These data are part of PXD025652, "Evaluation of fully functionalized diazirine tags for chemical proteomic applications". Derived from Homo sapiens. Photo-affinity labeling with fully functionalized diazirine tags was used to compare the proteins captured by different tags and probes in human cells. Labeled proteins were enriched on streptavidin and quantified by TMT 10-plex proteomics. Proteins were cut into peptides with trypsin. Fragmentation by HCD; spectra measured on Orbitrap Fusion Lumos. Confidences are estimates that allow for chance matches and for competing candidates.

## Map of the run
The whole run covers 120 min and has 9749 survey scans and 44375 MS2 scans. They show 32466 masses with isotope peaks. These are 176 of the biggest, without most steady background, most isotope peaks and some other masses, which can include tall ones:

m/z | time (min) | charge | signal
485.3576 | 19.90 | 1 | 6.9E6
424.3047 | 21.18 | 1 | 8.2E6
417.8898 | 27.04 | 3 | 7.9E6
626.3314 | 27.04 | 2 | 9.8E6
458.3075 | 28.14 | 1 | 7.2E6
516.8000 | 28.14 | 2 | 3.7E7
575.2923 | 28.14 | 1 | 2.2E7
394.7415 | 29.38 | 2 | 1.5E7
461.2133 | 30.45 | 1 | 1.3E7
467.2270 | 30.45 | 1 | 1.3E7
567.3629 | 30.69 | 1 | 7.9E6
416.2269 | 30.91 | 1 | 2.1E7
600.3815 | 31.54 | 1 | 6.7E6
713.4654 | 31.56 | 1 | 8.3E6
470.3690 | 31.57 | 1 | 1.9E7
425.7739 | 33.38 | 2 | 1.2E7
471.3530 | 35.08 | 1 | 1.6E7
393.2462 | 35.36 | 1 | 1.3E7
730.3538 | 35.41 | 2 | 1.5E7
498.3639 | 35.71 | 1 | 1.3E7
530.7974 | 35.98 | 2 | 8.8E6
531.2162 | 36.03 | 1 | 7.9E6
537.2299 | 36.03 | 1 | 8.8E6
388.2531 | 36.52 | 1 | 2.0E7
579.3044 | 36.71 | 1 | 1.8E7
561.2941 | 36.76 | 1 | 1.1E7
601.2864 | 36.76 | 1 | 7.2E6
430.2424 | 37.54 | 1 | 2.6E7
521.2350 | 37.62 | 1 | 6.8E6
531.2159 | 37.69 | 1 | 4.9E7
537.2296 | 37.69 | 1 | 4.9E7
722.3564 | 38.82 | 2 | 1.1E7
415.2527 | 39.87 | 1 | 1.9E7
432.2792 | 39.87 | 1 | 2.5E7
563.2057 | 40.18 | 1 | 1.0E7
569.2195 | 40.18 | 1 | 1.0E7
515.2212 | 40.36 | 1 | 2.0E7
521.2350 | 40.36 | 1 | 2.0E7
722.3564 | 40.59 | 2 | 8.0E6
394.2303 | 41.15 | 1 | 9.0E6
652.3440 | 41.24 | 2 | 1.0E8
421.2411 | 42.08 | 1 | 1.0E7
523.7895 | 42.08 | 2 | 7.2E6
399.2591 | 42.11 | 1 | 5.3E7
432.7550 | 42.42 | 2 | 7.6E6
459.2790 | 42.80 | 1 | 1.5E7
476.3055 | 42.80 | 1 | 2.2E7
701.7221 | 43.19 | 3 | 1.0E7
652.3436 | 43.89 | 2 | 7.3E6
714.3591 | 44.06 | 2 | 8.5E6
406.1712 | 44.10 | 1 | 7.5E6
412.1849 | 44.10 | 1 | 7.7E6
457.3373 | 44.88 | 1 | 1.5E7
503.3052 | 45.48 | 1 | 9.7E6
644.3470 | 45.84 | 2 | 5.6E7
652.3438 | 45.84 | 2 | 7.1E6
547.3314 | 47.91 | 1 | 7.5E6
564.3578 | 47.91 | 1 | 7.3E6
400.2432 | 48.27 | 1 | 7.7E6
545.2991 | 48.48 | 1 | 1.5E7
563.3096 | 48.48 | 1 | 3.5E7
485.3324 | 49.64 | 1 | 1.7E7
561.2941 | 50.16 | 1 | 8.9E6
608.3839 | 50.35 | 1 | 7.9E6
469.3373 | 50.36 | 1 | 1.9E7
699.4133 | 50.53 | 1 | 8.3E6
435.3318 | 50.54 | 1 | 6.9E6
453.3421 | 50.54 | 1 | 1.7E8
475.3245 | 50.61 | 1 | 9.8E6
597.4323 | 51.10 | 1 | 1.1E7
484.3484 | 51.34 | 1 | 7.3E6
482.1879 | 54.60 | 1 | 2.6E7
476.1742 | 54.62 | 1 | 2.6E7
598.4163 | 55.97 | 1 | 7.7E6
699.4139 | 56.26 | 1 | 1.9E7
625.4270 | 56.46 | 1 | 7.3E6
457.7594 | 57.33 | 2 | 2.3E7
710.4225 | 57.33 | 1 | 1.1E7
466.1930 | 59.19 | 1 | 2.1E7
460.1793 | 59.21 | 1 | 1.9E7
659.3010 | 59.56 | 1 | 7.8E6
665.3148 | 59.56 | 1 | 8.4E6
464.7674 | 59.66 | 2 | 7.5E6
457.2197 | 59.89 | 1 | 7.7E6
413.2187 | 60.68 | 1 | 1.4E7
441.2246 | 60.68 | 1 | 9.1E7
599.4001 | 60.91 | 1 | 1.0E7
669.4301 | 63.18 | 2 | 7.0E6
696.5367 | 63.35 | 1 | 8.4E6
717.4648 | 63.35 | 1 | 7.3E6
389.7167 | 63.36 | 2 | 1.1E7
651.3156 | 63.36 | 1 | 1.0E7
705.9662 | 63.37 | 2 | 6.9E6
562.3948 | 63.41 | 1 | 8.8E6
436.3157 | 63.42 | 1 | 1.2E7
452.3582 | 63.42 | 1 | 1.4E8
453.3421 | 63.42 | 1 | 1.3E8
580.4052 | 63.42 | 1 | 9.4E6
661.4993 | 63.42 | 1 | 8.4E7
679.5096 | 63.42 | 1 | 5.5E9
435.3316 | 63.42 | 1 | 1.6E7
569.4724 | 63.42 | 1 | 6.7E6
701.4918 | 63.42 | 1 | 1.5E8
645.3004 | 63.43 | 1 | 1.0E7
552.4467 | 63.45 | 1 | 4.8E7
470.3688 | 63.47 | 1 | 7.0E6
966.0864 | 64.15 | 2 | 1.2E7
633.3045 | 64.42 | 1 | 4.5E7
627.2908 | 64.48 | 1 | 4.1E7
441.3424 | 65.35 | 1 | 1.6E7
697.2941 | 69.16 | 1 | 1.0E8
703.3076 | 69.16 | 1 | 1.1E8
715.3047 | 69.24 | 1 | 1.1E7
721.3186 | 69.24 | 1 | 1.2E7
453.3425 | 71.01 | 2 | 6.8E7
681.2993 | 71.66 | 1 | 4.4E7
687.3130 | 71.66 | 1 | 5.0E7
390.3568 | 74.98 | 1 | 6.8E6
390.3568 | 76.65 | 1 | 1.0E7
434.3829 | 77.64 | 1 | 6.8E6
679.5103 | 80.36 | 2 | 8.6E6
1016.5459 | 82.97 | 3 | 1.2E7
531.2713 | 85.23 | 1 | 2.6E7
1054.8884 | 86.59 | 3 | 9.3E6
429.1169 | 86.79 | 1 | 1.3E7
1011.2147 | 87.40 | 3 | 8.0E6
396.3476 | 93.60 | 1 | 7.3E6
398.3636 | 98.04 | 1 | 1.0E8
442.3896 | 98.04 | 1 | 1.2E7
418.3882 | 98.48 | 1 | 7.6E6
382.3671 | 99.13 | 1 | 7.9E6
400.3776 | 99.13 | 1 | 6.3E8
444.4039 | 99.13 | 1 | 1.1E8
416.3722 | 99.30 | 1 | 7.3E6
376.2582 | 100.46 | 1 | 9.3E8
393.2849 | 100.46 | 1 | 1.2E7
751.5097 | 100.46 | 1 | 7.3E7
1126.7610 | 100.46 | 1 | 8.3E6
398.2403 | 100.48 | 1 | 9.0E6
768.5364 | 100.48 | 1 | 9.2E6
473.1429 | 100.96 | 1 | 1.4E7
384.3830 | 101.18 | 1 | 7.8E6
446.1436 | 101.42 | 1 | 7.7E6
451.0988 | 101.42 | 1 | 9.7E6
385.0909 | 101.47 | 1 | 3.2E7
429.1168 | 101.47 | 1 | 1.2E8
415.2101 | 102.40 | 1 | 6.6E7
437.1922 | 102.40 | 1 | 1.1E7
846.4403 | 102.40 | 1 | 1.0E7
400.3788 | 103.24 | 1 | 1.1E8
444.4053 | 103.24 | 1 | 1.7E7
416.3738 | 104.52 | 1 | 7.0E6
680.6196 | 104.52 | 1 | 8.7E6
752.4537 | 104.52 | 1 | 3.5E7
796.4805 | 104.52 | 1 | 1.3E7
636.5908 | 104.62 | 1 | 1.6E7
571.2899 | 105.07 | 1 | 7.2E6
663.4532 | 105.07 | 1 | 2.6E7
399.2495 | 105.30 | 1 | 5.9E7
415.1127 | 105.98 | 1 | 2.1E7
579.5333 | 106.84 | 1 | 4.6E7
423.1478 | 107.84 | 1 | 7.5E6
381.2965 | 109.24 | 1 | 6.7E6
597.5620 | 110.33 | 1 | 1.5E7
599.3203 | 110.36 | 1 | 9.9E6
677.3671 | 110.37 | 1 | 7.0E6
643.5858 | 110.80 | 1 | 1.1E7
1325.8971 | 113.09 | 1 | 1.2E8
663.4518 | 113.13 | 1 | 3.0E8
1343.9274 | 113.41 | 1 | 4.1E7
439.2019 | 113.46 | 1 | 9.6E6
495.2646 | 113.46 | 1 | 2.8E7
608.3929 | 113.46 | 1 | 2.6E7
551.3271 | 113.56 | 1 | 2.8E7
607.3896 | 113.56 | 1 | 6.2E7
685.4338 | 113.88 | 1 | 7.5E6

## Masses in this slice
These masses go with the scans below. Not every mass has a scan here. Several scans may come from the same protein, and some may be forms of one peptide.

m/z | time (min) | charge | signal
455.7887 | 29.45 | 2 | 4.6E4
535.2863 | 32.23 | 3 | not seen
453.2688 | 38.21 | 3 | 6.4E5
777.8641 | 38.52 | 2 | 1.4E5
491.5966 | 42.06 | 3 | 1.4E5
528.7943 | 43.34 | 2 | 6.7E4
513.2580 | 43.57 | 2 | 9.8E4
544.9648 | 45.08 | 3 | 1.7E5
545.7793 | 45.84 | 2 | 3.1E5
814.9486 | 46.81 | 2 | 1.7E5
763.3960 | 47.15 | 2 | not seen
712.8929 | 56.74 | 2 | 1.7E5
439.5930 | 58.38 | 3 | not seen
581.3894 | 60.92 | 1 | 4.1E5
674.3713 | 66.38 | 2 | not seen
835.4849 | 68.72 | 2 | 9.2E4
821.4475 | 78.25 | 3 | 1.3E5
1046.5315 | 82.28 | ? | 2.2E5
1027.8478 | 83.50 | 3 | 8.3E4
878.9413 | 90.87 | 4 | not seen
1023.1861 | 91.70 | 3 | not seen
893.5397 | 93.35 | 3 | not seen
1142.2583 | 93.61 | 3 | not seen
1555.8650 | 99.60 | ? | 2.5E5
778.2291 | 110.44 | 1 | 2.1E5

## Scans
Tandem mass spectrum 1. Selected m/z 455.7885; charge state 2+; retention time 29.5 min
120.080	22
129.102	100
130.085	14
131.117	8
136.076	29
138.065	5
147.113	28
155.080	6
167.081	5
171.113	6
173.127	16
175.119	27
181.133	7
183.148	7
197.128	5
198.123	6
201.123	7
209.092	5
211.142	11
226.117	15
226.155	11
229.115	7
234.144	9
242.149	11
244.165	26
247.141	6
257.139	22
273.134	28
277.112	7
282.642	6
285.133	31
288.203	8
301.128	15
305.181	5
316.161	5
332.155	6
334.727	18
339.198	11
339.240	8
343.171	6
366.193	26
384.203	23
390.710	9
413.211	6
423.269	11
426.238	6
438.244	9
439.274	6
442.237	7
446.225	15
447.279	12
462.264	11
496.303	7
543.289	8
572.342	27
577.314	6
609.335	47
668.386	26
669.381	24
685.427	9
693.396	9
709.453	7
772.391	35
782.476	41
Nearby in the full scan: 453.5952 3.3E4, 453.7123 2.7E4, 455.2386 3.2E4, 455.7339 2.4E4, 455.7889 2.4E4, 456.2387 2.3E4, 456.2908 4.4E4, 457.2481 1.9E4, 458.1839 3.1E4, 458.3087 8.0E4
Likeliest peptide: KPLPQISK (0.98)
Protein: Phosphatidylinositol-3-phosphatase SAC1 (SACM1L, Q9NTJ5)
Peaks accounted for:
- 129.102: y1-H2O
- 130.085: y1-NH3
- 147.113: y1
- 226.155: b2
- 234.144: y2
- 339.240: b3
- 447.279: p-NH3++
- 572.342: y5
- 685.427: y6
- 782.476: y7

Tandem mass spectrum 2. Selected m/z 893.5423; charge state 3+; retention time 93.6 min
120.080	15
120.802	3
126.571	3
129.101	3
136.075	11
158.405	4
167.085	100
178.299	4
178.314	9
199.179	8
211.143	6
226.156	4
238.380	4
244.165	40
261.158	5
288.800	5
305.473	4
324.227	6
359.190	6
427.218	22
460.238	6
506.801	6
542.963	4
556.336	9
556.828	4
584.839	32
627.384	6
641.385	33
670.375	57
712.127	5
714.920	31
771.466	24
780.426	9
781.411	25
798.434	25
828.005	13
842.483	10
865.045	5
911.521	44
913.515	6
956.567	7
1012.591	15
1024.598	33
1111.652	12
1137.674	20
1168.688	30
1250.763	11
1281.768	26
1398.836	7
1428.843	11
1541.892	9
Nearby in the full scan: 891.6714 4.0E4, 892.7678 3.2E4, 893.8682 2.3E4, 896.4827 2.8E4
Likeliest peptide: RPLLAGYALGVGLFLLLLQPLTDPK (0.90)
Protein: CAAX prenyl protease 2 (RCE1, Q9Y256)
Peaks accounted for:
- 120.080: Imm-F
- 129.101: y1-H2O
- 136.075: Imm-Y
- 211.143: PL internal
- 226.156: y2-H2O
- 244.165: y2
- 261.158: LF internal
- 324.227: PLL internal
- 359.190: y3
- 427.218: PLTD internal
- 460.238: y4
- 506.801: b10++
- 556.336: b11++
- 584.839: b12++
- 641.385: b13++
- 670.375: y6
- 714.920: b14++
- 771.466: b7
- 780.426: y7-H2O
- 781.411: y7-NH3
- 798.434: y7
- 828.005: b16++
- 842.483: b8
- 911.521: y8
- 1012.591: b10
- 1024.598: y9
- 1111.652: b11
- 1137.674: y10
- 1168.688: b12
- 1250.763: y11
- 1281.768: b13
- 1428.843: b14
- 1541.892: b15

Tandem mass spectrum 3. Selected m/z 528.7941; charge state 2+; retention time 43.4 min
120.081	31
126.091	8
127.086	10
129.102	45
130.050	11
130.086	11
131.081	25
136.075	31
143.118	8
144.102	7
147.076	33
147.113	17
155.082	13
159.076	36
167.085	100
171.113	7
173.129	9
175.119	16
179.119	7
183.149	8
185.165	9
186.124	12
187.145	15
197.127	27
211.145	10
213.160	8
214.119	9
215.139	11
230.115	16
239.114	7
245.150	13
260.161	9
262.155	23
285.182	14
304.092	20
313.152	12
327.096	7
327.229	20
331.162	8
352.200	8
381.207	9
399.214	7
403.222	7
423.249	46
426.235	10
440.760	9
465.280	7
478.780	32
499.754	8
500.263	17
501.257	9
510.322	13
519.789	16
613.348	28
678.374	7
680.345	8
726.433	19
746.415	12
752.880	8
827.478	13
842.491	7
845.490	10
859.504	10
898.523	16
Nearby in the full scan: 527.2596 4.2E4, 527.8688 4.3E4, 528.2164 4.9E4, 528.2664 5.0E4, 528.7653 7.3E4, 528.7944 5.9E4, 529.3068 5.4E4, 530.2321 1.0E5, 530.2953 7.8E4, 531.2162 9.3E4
Likeliest peptide: ASATIRGPQR (0.45)
Protein: Transmembrane protein 44 (TMEM44, Q2T9K0), if the peptide is right
Peaks accounted for:
- 131.081: a2
- 159.076: b2
- 175.119: y1
- 230.115: b3
- 313.152: b4-H2O
- 331.162: b4
- 426.235: b5-H2O
- 440.760: y8-H2O++
- 519.789: p-H2O++
- 613.348: y5
- 726.433: y6
- 827.478: y7
- 898.523: y8

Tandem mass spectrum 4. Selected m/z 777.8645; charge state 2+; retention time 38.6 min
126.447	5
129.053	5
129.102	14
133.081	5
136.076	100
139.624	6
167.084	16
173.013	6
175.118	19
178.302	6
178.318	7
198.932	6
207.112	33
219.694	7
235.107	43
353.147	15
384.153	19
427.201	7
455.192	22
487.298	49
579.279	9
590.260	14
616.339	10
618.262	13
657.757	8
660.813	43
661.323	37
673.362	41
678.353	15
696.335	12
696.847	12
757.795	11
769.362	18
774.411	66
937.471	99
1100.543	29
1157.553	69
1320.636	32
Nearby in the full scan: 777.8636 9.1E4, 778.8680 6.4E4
Likeliest peptide: YAYGYYTGEPSKR (0.99)
Protein: Glutathione S-transferase 3, mitochondrial (MGST3, O14880)
Peaks accounted for:
- 136.076: Imm-Y
- 175.118: y1
- 207.112: a2
- 235.107: b2
- 384.153: YGY internal
- 455.192: b4
- 487.298: y4
- 579.279: y10++
- 590.260: a5
- 616.339: y5
- 618.262: b5
- 660.813: y11++
- 673.362: y6
- 696.335: y12++
- 769.362: p-NH3++
- 774.411: y7
- 937.471: y8
- 1100.543: y9
- 1157.553: y10
- 1320.636: y11

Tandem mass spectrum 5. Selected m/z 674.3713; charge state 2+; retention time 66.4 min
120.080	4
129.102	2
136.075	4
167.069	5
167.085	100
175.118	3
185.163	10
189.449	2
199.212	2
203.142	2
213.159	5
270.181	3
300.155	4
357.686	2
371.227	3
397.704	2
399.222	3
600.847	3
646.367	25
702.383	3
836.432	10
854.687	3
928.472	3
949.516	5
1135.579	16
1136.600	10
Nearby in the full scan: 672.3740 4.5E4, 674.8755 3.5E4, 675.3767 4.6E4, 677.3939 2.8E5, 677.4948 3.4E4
Likeliest peptide: VLGELW(kyn)PLFGGR (0.90)
Protein: ATP-binding cassette sub-family D member 3 (ABCD3, P28288)
Peaks accounted for:
- 120.080: Imm-F
- 175.118: y1
- 185.163: a2
- 213.159: b2
- 270.181: b3
- 300.155: LGE internal
- 371.227: a4
- 399.222: b4
- 646.367: y6
- 702.383: b6
- 836.432: y7
- 949.516: y8
- 1135.579: y10

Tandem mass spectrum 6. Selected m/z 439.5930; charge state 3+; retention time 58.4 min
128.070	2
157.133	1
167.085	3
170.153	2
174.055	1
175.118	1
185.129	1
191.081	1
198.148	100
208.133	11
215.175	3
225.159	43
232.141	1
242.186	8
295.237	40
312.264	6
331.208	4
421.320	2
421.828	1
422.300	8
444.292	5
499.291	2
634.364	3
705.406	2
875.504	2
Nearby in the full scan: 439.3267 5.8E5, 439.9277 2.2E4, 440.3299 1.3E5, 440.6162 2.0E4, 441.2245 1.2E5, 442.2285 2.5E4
Likeliest peptide: IASGLGLAW(kyn)IVGR (0.40)
Protein: Glutathione S-transferase 3, mitochondrial (MGST3, O14880), if the peptide is right
Peaks accounted for:
- 157.133: a2
- 175.118: y1
- 185.129: b2
- 232.141: y2
- 331.208: y3
- 444.292: y4
- 499.291: b6
- 634.364: y5
- 705.406: y6
- 875.504: y8

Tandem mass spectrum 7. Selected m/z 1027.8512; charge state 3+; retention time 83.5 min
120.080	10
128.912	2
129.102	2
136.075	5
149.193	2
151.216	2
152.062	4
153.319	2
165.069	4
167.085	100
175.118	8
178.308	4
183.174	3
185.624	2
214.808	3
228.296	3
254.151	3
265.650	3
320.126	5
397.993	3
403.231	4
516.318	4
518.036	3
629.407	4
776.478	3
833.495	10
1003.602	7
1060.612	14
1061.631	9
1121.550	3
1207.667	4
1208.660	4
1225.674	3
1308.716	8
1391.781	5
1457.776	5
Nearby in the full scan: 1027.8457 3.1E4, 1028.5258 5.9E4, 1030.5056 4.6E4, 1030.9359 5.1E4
Likeliest peptide: VNGQYIM(ox)EGLASSFLFTM(ox)GGLGFIILDR (0.90)
Protein: Oligosaccharyltransferase complex subunit OSTC (OSTC, Q9NRP0)
Peaks accounted for:
- 120.080: Imm-F
- 136.075: Imm-Y
- 175.118: y1
- 403.231: y3
- 516.318: y4
- 629.407: y5
- 776.478: y6
- 833.495: y7
- 1003.602: y9
- 1060.612: y10
- 1121.550: b10
- 1207.667: y11
- 1208.660: y11 isotope
- 1308.716: y12
- 1391.781: y13-CH4SO

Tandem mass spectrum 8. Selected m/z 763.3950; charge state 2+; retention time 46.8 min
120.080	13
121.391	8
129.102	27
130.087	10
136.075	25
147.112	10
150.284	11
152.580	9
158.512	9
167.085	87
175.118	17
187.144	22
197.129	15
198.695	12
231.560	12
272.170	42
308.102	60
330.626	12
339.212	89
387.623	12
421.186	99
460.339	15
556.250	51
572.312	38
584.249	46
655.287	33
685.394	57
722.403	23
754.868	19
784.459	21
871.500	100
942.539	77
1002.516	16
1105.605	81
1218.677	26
Likeliest peptide: RC(triox)LYASVLTAQPR (0.85)
Protein: Elongation factor 2 (EEF2, P13639)
Peaks accounted for:
- 136.075: Imm-Y
- 175.118: y1
- 272.170: y2
- 308.102: b2
- 421.186: b3
- 556.250: a4
- 572.312: y5
- 584.249: b4
- 655.287: b5
- 685.394: y6
- 754.868: p-NH3++
- 784.459: y7
- 871.500: y8
- 942.539: y9
- 1105.605: y10
- 1218.677: y11

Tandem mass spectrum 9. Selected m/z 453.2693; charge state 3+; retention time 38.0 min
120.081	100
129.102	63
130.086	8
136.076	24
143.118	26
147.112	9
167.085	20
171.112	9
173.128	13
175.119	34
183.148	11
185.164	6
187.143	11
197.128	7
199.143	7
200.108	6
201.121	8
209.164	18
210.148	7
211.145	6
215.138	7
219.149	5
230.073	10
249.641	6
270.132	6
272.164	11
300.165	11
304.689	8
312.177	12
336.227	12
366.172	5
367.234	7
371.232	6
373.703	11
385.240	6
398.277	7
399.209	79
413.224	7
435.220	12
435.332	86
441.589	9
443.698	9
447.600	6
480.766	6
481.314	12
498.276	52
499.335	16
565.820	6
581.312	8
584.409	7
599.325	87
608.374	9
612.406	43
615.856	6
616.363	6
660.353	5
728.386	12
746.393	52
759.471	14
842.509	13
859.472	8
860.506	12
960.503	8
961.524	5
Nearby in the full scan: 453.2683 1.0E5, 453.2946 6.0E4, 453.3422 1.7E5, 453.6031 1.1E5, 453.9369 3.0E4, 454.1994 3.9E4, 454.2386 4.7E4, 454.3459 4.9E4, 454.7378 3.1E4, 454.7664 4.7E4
Likeliest peptide: KVGITLFTVSHR (0.99)
Protein: ATP-binding cassette sub-family D member 3 (ABCD3, P28288)
Peaks accounted for:
- 120.081: Imm-F
- 143.118: GI-CO internal
- 171.112: GI internal
- 173.128: TV-CO internal
- 175.119: y1
- 187.143: IT-CO internal
- 197.128: IT-H2O internal
- 200.108: y3++
- 201.121: TV internal
- 211.145: b2-NH3
- 215.138: IT internal
- 249.641: y4++
- 300.165: y5++
- 312.177: y2
- 371.232: b7-H2O++
- 373.703: y6++
- 398.277: b4
- 399.209: y3
- 435.220: FTVS internal
- 480.766: y8++
- 481.314: b5-H2O
- 498.276: y4
- 565.820: y10++
- 581.312: y5-H2O
- 584.409: a6
- 599.325: y5
- 612.406: b6
- 728.386: y6-H2O
- 746.393: y6
- 759.471: b7
- 842.509: b8-H2O
- 859.472: y7

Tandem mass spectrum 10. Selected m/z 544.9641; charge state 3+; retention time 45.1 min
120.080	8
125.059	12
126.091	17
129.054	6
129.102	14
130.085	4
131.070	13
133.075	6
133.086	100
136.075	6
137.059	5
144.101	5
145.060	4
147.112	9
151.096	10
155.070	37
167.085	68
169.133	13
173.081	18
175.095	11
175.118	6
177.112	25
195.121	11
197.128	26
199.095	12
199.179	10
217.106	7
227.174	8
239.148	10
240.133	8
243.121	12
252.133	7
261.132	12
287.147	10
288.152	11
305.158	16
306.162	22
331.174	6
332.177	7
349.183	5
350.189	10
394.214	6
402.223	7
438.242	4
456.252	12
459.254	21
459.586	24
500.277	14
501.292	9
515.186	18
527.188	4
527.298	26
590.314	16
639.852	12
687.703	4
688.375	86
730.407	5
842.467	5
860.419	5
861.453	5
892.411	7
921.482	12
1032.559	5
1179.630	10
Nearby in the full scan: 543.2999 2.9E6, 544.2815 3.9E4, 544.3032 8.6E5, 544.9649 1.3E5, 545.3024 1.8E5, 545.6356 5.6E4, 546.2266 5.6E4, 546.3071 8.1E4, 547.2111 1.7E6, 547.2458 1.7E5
Likeliest peptide: GSIPVFW(kyn)SQRPNLK (0.40)
Protein: Phosphatidylinositol-3-phosphatase SAC1 (SACM1L, Q9NTJ5), if the peptide is right
Peaks accounted for:
- 120.080: Imm-F
- 129.102: y1-H2O
- 130.085: y1-NH3
- 145.060: b2
- 147.112: y1
- 240.133: b3-H2O
- 459.254: y11+++
- 459.586: y11+++ isotope
- 590.314: y9++
- 639.852: y10++
- 688.375: y11++
- 860.419: b8-H2O
- 1032.559: y8
- 1179.630: y9

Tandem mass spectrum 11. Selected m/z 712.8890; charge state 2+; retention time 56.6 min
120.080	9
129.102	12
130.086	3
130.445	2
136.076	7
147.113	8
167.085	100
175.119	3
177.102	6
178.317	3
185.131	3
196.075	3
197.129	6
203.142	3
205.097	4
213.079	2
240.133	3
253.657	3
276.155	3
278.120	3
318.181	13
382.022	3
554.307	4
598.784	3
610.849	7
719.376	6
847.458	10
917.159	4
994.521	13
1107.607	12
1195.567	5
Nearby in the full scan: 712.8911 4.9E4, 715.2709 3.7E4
Likeliest peptide: not identified

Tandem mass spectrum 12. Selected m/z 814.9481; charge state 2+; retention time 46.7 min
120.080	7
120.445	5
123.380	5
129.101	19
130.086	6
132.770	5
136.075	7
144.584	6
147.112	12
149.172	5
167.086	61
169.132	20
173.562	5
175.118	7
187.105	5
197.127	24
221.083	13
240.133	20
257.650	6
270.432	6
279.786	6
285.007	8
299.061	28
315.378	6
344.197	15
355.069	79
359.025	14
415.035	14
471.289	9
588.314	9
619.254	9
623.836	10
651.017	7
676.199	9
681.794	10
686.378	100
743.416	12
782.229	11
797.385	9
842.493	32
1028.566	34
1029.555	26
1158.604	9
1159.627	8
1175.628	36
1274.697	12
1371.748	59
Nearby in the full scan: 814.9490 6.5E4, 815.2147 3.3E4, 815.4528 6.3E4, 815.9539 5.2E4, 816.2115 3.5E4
Likeliest peptide: GSIPVFWSQRPNLK (0.99)
Protein: Phosphatidylinositol-3-phosphatase SAC1 (SACM1L, Q9NTJ5)
Peaks accounted for:
- 120.080: Imm-F
- 129.101: y1-H2O
- 130.086: y1-NH3
- 147.112: y1
- 169.132: PV-CO internal
- 197.127: PV internal
- 240.133: b3-H2O
- 344.197: PVF internal
- 471.289: y4
- 588.314: y9++
- 686.378: y11++
- 1028.566: y8
- 1158.604: b10
- 1175.628: y9
- 1274.697: y10
- 1371.748: y11

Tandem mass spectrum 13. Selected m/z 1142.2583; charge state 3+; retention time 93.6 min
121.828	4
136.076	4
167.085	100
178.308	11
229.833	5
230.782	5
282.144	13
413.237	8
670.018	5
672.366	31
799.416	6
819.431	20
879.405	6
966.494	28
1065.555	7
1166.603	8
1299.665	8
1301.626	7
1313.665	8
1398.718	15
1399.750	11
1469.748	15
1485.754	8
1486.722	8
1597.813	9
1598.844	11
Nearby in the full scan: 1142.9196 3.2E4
Likeliest peptide: (ac)-ASVLSYESLVHAVAGAVGSVTAM(ox)TVFFPLDTAR (0.90)
Protein: Peroxisomal membrane protein PMP34 (SLC25A17, O43808)
Peaks accounted for:
- 136.076: Imm-Y
- 282.144: b3-H2O
- 413.237: b4
- 672.366: y6
- 799.416: b16++
- 819.431: y7
- 879.405: b8
- 966.494: y8
- 1065.555: y9
- 1166.603: y10
- 1299.665: b12
- 1313.665: y11
- 1398.718: b13
- 1469.748: b14
- 1485.754: y13
- 1597.813: b16

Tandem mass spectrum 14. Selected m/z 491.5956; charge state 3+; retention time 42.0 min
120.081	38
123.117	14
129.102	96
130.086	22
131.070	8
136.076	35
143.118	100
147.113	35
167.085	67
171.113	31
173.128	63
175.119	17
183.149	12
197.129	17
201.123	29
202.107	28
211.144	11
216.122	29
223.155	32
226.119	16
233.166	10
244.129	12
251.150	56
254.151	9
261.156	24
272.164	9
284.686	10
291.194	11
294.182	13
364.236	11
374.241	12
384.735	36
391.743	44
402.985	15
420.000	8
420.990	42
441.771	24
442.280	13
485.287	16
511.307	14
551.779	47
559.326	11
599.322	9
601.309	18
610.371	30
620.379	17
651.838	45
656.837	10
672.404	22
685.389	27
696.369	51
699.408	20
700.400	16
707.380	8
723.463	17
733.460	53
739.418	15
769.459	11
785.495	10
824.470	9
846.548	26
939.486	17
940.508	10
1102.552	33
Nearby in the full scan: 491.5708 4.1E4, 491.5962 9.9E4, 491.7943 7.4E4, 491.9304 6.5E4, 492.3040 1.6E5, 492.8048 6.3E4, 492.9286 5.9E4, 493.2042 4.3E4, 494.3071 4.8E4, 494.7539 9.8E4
Likeliest peptide: AVTVYDKPASFFK (0.99)
Protein: Chitobiosyldiphosphodolichol beta-mannosyltransferase (ALG1, Q9BT22) (or a close relative)
Peaks accounted for:
- 120.081: Imm-F
- 129.102: y1-H2O
- 130.086: y1-NH3
- 136.076: Imm-Y
- 143.118: a2
- 147.113: y1
- 171.113: b2
- 254.151: b3-H2O
- 272.164: b3
- 294.182: y2
- 551.779: y9++
- 599.322: y5
- 601.309: y10++
- 651.838: y11++
- 696.369: y6
- 824.470: y7
- 939.486: y8
- 1102.552: y9

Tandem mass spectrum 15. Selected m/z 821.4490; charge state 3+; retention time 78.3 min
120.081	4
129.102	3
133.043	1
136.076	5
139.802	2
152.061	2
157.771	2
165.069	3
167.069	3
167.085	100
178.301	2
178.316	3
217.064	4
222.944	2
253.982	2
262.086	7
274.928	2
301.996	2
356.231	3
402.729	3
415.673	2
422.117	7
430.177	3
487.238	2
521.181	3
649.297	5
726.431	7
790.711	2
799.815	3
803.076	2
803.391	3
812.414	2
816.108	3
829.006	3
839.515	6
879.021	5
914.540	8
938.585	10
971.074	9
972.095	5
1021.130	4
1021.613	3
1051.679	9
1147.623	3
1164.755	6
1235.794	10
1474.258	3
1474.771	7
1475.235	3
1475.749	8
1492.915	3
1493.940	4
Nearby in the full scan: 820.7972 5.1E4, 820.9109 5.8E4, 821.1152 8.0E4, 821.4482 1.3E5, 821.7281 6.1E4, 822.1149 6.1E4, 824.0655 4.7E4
Likeliest peptide: M(ox)NC(cam)VLATYGSIALIVLYFKLR as its M+1 isotope (0.99)
Protein: ATP synthase F(0) complex subunit k, mitochondrial (ATP5MK, Q96IX5)
Peaks accounted for:
- 120.081: Imm-F
- 133.043: Imm-C(cam)
- 136.076: Imm-Y
- 262.086: b2
- 422.117: b3
- 521.181: b4
- 726.431: y5
- 839.515: y6
- 879.021: y15++
- 914.540: y16++
- 938.585: y7
- 971.074: y17++
- 1051.679: y8
- 1164.755: y9
- 1235.794: y10
- 1492.915: y13

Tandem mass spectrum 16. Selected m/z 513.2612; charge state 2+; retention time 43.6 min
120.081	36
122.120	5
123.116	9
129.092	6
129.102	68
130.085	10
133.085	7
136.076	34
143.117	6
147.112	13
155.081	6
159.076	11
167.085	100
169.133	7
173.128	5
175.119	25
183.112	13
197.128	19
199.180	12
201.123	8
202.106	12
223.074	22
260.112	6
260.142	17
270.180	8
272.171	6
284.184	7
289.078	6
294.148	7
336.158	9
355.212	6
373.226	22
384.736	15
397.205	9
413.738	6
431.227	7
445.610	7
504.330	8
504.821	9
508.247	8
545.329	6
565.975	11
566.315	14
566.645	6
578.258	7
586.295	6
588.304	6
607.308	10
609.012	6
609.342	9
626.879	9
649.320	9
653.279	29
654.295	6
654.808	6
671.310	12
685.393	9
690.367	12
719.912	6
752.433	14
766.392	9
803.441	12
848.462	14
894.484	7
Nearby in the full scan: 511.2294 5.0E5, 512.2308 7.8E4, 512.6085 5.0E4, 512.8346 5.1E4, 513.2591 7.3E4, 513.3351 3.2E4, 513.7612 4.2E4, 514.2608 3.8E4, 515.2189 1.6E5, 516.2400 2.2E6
Likeliest peptide: MKLPGYLM(ox)G (0.99)
Protein: Oligosaccharyltransferase complex subunit OSTC (OSTC, Q9NRP0)
Peaks accounted for:
- 136.076: Imm-Y
- 159.076: y2-CH4SO
- 223.074: y2
- 260.142: b2
- 336.158: y3
- 355.212: b3-H2O
- 373.226: b3
- 690.367: b6
- 766.392: y7
- 803.441: b7
- 894.484: y8

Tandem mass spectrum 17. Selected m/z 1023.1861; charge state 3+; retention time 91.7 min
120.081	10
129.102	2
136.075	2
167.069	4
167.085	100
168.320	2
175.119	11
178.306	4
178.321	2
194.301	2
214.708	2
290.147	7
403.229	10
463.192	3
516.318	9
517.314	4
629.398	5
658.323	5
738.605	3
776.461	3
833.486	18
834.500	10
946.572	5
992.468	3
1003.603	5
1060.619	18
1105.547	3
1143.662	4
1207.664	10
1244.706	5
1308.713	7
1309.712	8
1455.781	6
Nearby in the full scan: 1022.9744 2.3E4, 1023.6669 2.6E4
Likeliest peptide: VNGQYIMEGLASSFLFTM(ox)GGLGFIILDR as its M+2 isotope (0.95)
Protein: Oligosaccharyltransferase complex subunit OSTC (OSTC, Q9NRP0)
Peaks accounted for:
- 120.081: Imm-F
- 136.075: Imm-Y
- 175.119: y1
- 290.147: y2
- 403.229: y3
- 463.192: NGQY internal
- 516.318: y4
- 629.398: y5
- 658.323: b6-NH3
- 776.461: y6
- 833.486: y7
- 946.572: y8
- 992.468: b9
- 1003.603: y9
- 1060.619: y10
- 1105.547: b10
- 1143.662: y11-CH4SO
- 1207.664: y11
- 1244.706: y12-CH4SO
- 1308.713: y12
- 1309.712: y12 isotope
- 1455.781: y13

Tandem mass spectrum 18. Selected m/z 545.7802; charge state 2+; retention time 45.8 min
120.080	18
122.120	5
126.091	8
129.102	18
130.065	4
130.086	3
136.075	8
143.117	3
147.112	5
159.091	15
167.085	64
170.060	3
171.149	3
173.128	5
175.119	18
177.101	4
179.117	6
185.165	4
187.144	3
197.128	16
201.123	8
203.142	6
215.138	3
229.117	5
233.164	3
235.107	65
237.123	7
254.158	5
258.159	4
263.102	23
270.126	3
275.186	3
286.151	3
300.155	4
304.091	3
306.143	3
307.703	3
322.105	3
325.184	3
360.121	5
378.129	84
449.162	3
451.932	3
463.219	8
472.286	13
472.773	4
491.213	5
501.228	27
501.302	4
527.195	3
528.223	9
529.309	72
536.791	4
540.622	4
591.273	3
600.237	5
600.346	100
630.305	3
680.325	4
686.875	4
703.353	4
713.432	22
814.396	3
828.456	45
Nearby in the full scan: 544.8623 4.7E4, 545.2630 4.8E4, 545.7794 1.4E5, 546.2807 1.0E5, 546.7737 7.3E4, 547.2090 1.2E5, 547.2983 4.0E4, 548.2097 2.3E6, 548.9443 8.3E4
Likeliest peptide: DFDIAGPSIR (0.99)
Protein: Non-selective voltage-gated ion channel VDAC1 (VDAC1, P21796)
Peaks accounted for:
- 120.080: Imm-F
- 173.128: SI-CO internal
- 175.119: y1
- 201.123: SI internal
- 229.117: DI internal
- 235.107: a2
- 263.102: b2
- 300.155: DIA internal
- 360.121: b3-H2O
- 378.129: b3
- 463.219: a4
- 472.286: y4
- 491.213: b4
- 529.309: y5
- 600.346: y6
- 713.432: y7
- 828.456: y8

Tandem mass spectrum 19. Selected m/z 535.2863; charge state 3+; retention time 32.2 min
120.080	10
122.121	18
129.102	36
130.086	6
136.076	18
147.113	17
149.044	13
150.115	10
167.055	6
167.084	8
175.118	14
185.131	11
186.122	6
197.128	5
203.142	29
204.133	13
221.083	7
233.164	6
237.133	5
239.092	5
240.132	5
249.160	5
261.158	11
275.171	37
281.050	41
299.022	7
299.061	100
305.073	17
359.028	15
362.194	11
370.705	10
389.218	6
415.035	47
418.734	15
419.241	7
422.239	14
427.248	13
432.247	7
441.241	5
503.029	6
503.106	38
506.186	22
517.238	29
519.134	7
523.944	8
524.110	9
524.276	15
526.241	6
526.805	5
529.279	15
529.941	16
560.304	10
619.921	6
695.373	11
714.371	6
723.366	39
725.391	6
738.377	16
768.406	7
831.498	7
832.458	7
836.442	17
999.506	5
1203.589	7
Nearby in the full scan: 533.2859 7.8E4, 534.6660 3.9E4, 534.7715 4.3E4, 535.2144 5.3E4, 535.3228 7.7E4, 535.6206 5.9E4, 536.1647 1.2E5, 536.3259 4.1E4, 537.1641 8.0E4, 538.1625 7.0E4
Likeliest peptide: KSGKGFYIYQEGVK (0.98)
Protein: Trifunctional enzyme subunit alpha, mitochondrial (HADHA, P40939)
Peaks accounted for:
- 120.080: Imm-F
- 129.102: y1-H2O
- 130.086: y1-NH3
- 136.076: Imm-Y
- 147.113: y1
- 362.194: y6++
- 418.734: y7++
- 432.247: y4
- 441.241: b8++
- 529.279: p-H2O+++
- 560.304: y5
- 723.366: y6
- 738.377: y13++
- 768.406: b7
- 836.442: y7
- 999.506: y8
- 1203.589: y10

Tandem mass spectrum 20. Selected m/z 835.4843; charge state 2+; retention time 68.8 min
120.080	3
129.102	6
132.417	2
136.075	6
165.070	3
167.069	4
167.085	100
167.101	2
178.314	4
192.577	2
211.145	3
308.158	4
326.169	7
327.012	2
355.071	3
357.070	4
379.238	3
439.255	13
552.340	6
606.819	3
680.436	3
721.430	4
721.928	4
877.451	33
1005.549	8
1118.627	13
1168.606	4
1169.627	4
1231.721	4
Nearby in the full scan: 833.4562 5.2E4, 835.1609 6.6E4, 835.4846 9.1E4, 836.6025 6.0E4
Likeliest peptide: DLPLLIENM(ox)KKALR (0.90)
Protein: Anterior gradient protein 3 (AGR3, Q8TD06)
Peaks accounted for:
- 308.158: b3-H2O
- 326.169: b3
- 439.255: b4
- 552.340: b5
- 721.430: y12++
- 721.928: y12++ isotope
- 1005.549: y8
- 1118.627: y9
- 1231.721: y10

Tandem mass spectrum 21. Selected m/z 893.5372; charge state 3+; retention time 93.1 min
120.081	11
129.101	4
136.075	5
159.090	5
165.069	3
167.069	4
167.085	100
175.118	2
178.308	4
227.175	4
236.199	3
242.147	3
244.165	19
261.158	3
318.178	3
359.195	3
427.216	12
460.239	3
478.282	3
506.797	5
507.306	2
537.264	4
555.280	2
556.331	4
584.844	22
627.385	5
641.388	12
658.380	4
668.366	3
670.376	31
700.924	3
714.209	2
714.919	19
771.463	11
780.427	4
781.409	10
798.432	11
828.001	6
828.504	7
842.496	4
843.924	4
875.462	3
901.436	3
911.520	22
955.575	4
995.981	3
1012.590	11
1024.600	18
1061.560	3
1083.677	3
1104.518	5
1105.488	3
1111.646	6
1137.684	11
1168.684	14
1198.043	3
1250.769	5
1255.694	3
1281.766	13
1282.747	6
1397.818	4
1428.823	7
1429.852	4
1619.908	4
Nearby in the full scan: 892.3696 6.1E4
Same precursor as scan 2. Recurring here: that scan's y3, y4, y6, y7, y8, y9, y10 and y11.
Likeliest peptide: RPLLAGYALGVGLFLLLLQPLTDPK (0.99)
Protein: CAAX prenyl protease 2 (RCE1, Q9Y256)
Peaks accounted for:
- 120.081: Imm-F
- 129.101: y1-H2O
- 136.075: Imm-Y
- 175.118: b3-H2O++
- 227.175: LL internal
- 242.147: LQ internal
- 244.165: y2
- 261.158: LF internal
- 318.178: GLF internal
- 359.195: y3
- 427.216: PLTD internal
- 460.239: y4
- 478.282: b9++
- 506.797: b10++
- 556.331: b11++
- 584.844: b12++
- 641.388: b13++
- 670.376: y6
- 714.919: b14++
- 780.427: y7-H2O
- 781.409: y7-NH3
- 798.432: y7
- 828.001: b16++
- 828.504: b16++ isotope
- 842.496: b8
- 911.520: y8
- 955.575: b9
- 1012.590: b10
- 1024.600: y9
- 1111.646: b11
- 1137.684: y10
- 1168.684: b12
- 1250.769: y11
- 1281.766: b13
- 1397.818: y12
- 1428.823: b14

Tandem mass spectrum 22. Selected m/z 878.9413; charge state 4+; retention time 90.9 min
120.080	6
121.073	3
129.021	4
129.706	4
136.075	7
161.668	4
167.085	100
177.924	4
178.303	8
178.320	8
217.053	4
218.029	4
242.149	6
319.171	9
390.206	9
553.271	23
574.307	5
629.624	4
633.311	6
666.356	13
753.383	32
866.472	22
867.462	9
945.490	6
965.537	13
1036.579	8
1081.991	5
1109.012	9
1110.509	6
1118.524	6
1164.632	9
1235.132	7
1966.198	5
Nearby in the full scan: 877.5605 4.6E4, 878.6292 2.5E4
Likeliest peptide: EKM(ox)TQIM(ox)FEAFNTPAMYVAIQAVLSLYASGR (0.35); alternatively EKMTQIM(ox)FEAFNTPAM(ox)YVAIQAVLSLYASGR (0.30); alternatively EKM(ox)TQIMFEAFNTPAM(ox)YVAIQAVLSLYASGR (0.20)
Too few site-determining ions to place the modification firmly.
Protein: Beta-actin-like protein 2 (ACTBL2, Q562R1)
Peaks accounted for (first sequence):
- 120.080: Imm-F
- 136.075: Imm-Y
- 242.149: QI internal
- 319.171: y3
- 390.206: y4
- 553.271: y5
- 574.307: y11-NH3++
- 666.356: y6
- 753.383: y7
- 866.472: y8
- 965.537: y9
- 1036.579: y10
- 1118.524: b19++
- 1164.632: y11

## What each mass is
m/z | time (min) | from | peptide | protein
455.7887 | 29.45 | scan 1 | KPLPQISK | SACM1L
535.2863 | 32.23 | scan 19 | KSGKGFYIYQEGVK | HADHA
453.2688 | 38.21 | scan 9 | KVGITLFTVSHR | ABCD3
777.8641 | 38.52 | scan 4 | YAYGYYTGEPSKR | MGST3
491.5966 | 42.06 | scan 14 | AVTVYDKPASFFK | ALG1 (or a close relative)
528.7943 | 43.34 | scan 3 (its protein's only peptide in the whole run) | ASATIRGPQR (only a guess) | TMEM44, if the peptide is right (rests on one peptide)
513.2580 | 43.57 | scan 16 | MKLPGYLM(ox)G | OSTC
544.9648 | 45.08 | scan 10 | GSIPVFW(kyn)SQRPNLK (only a guess) | SACM1L, if the peptide is right
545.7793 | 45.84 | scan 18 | DFDIAGPSIR | VDAC1
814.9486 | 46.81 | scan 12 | GSIPVFWSQRPNLK | SACM1L
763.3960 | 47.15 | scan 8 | RC(triox)LYASVLTAQPR | EEF2
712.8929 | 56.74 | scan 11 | not assigned | -
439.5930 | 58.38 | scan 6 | IASGLGLAW(kyn)IVGR (only a guess) | MGST3, if the peptide is right
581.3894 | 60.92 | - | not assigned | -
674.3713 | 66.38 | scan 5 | VLGELW(kyn)PLFGGR | ABCD3
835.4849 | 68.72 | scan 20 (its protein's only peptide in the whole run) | DLPLLIENM(ox)KKALR | AGR3 (rests on one peptide)
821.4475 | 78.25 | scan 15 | M(ox)NC(cam)VLATYGSIALIVLYFKLR as its M+1 isotope | ATP5MK
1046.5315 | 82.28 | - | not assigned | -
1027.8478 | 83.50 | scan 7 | VNGQYIM(ox)EGLASSFLFTM(ox)GGLGFIILDR | OSTC
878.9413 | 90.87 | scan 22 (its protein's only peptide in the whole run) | EKM(ox)TQIM(ox)FEAFNTPAMYVAIQAVLSLYASGR (site uncertain) | ACTBL2 (rests on one peptide)
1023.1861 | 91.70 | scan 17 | VNGQYIMEGLASSFLFTM(ox)GGLGFIILDR as its M+2 isotope | OSTC
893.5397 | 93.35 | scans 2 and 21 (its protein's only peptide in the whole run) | RPLLAGYALGVGLFLLLLQPLTDPK | RCE1 (rests on one peptide)
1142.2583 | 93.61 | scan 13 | (ac)-ASVLSYESLVHAVAGAVGSVTAM(ox)TVFFPLDTAR | SLC25A17
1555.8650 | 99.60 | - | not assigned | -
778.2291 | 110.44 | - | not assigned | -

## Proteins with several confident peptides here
- Scans 1 and 12: 2 peptides of Phosphatidylinositol-3-phosphatase SAC1 (SACM1L, Q9NTJ5). These scans cover residues 258-271 and 273-280 of its 587 residues. Scan 10 may belong here too.
- Scans 5 and 9: 2 peptides of ATP-binding cassette sub-family D member 3 (ABCD3, P28288). These scans cover residues 485-496 and 615-626 of its 659 residues.
- Scans 7, 16 and 17: 2 peptides of Oligosaccharyltransferase complex subunit OSTC (OSTC, Q9NRP0). These scans cover residues 79-106 and 141-149 of its 149 residues.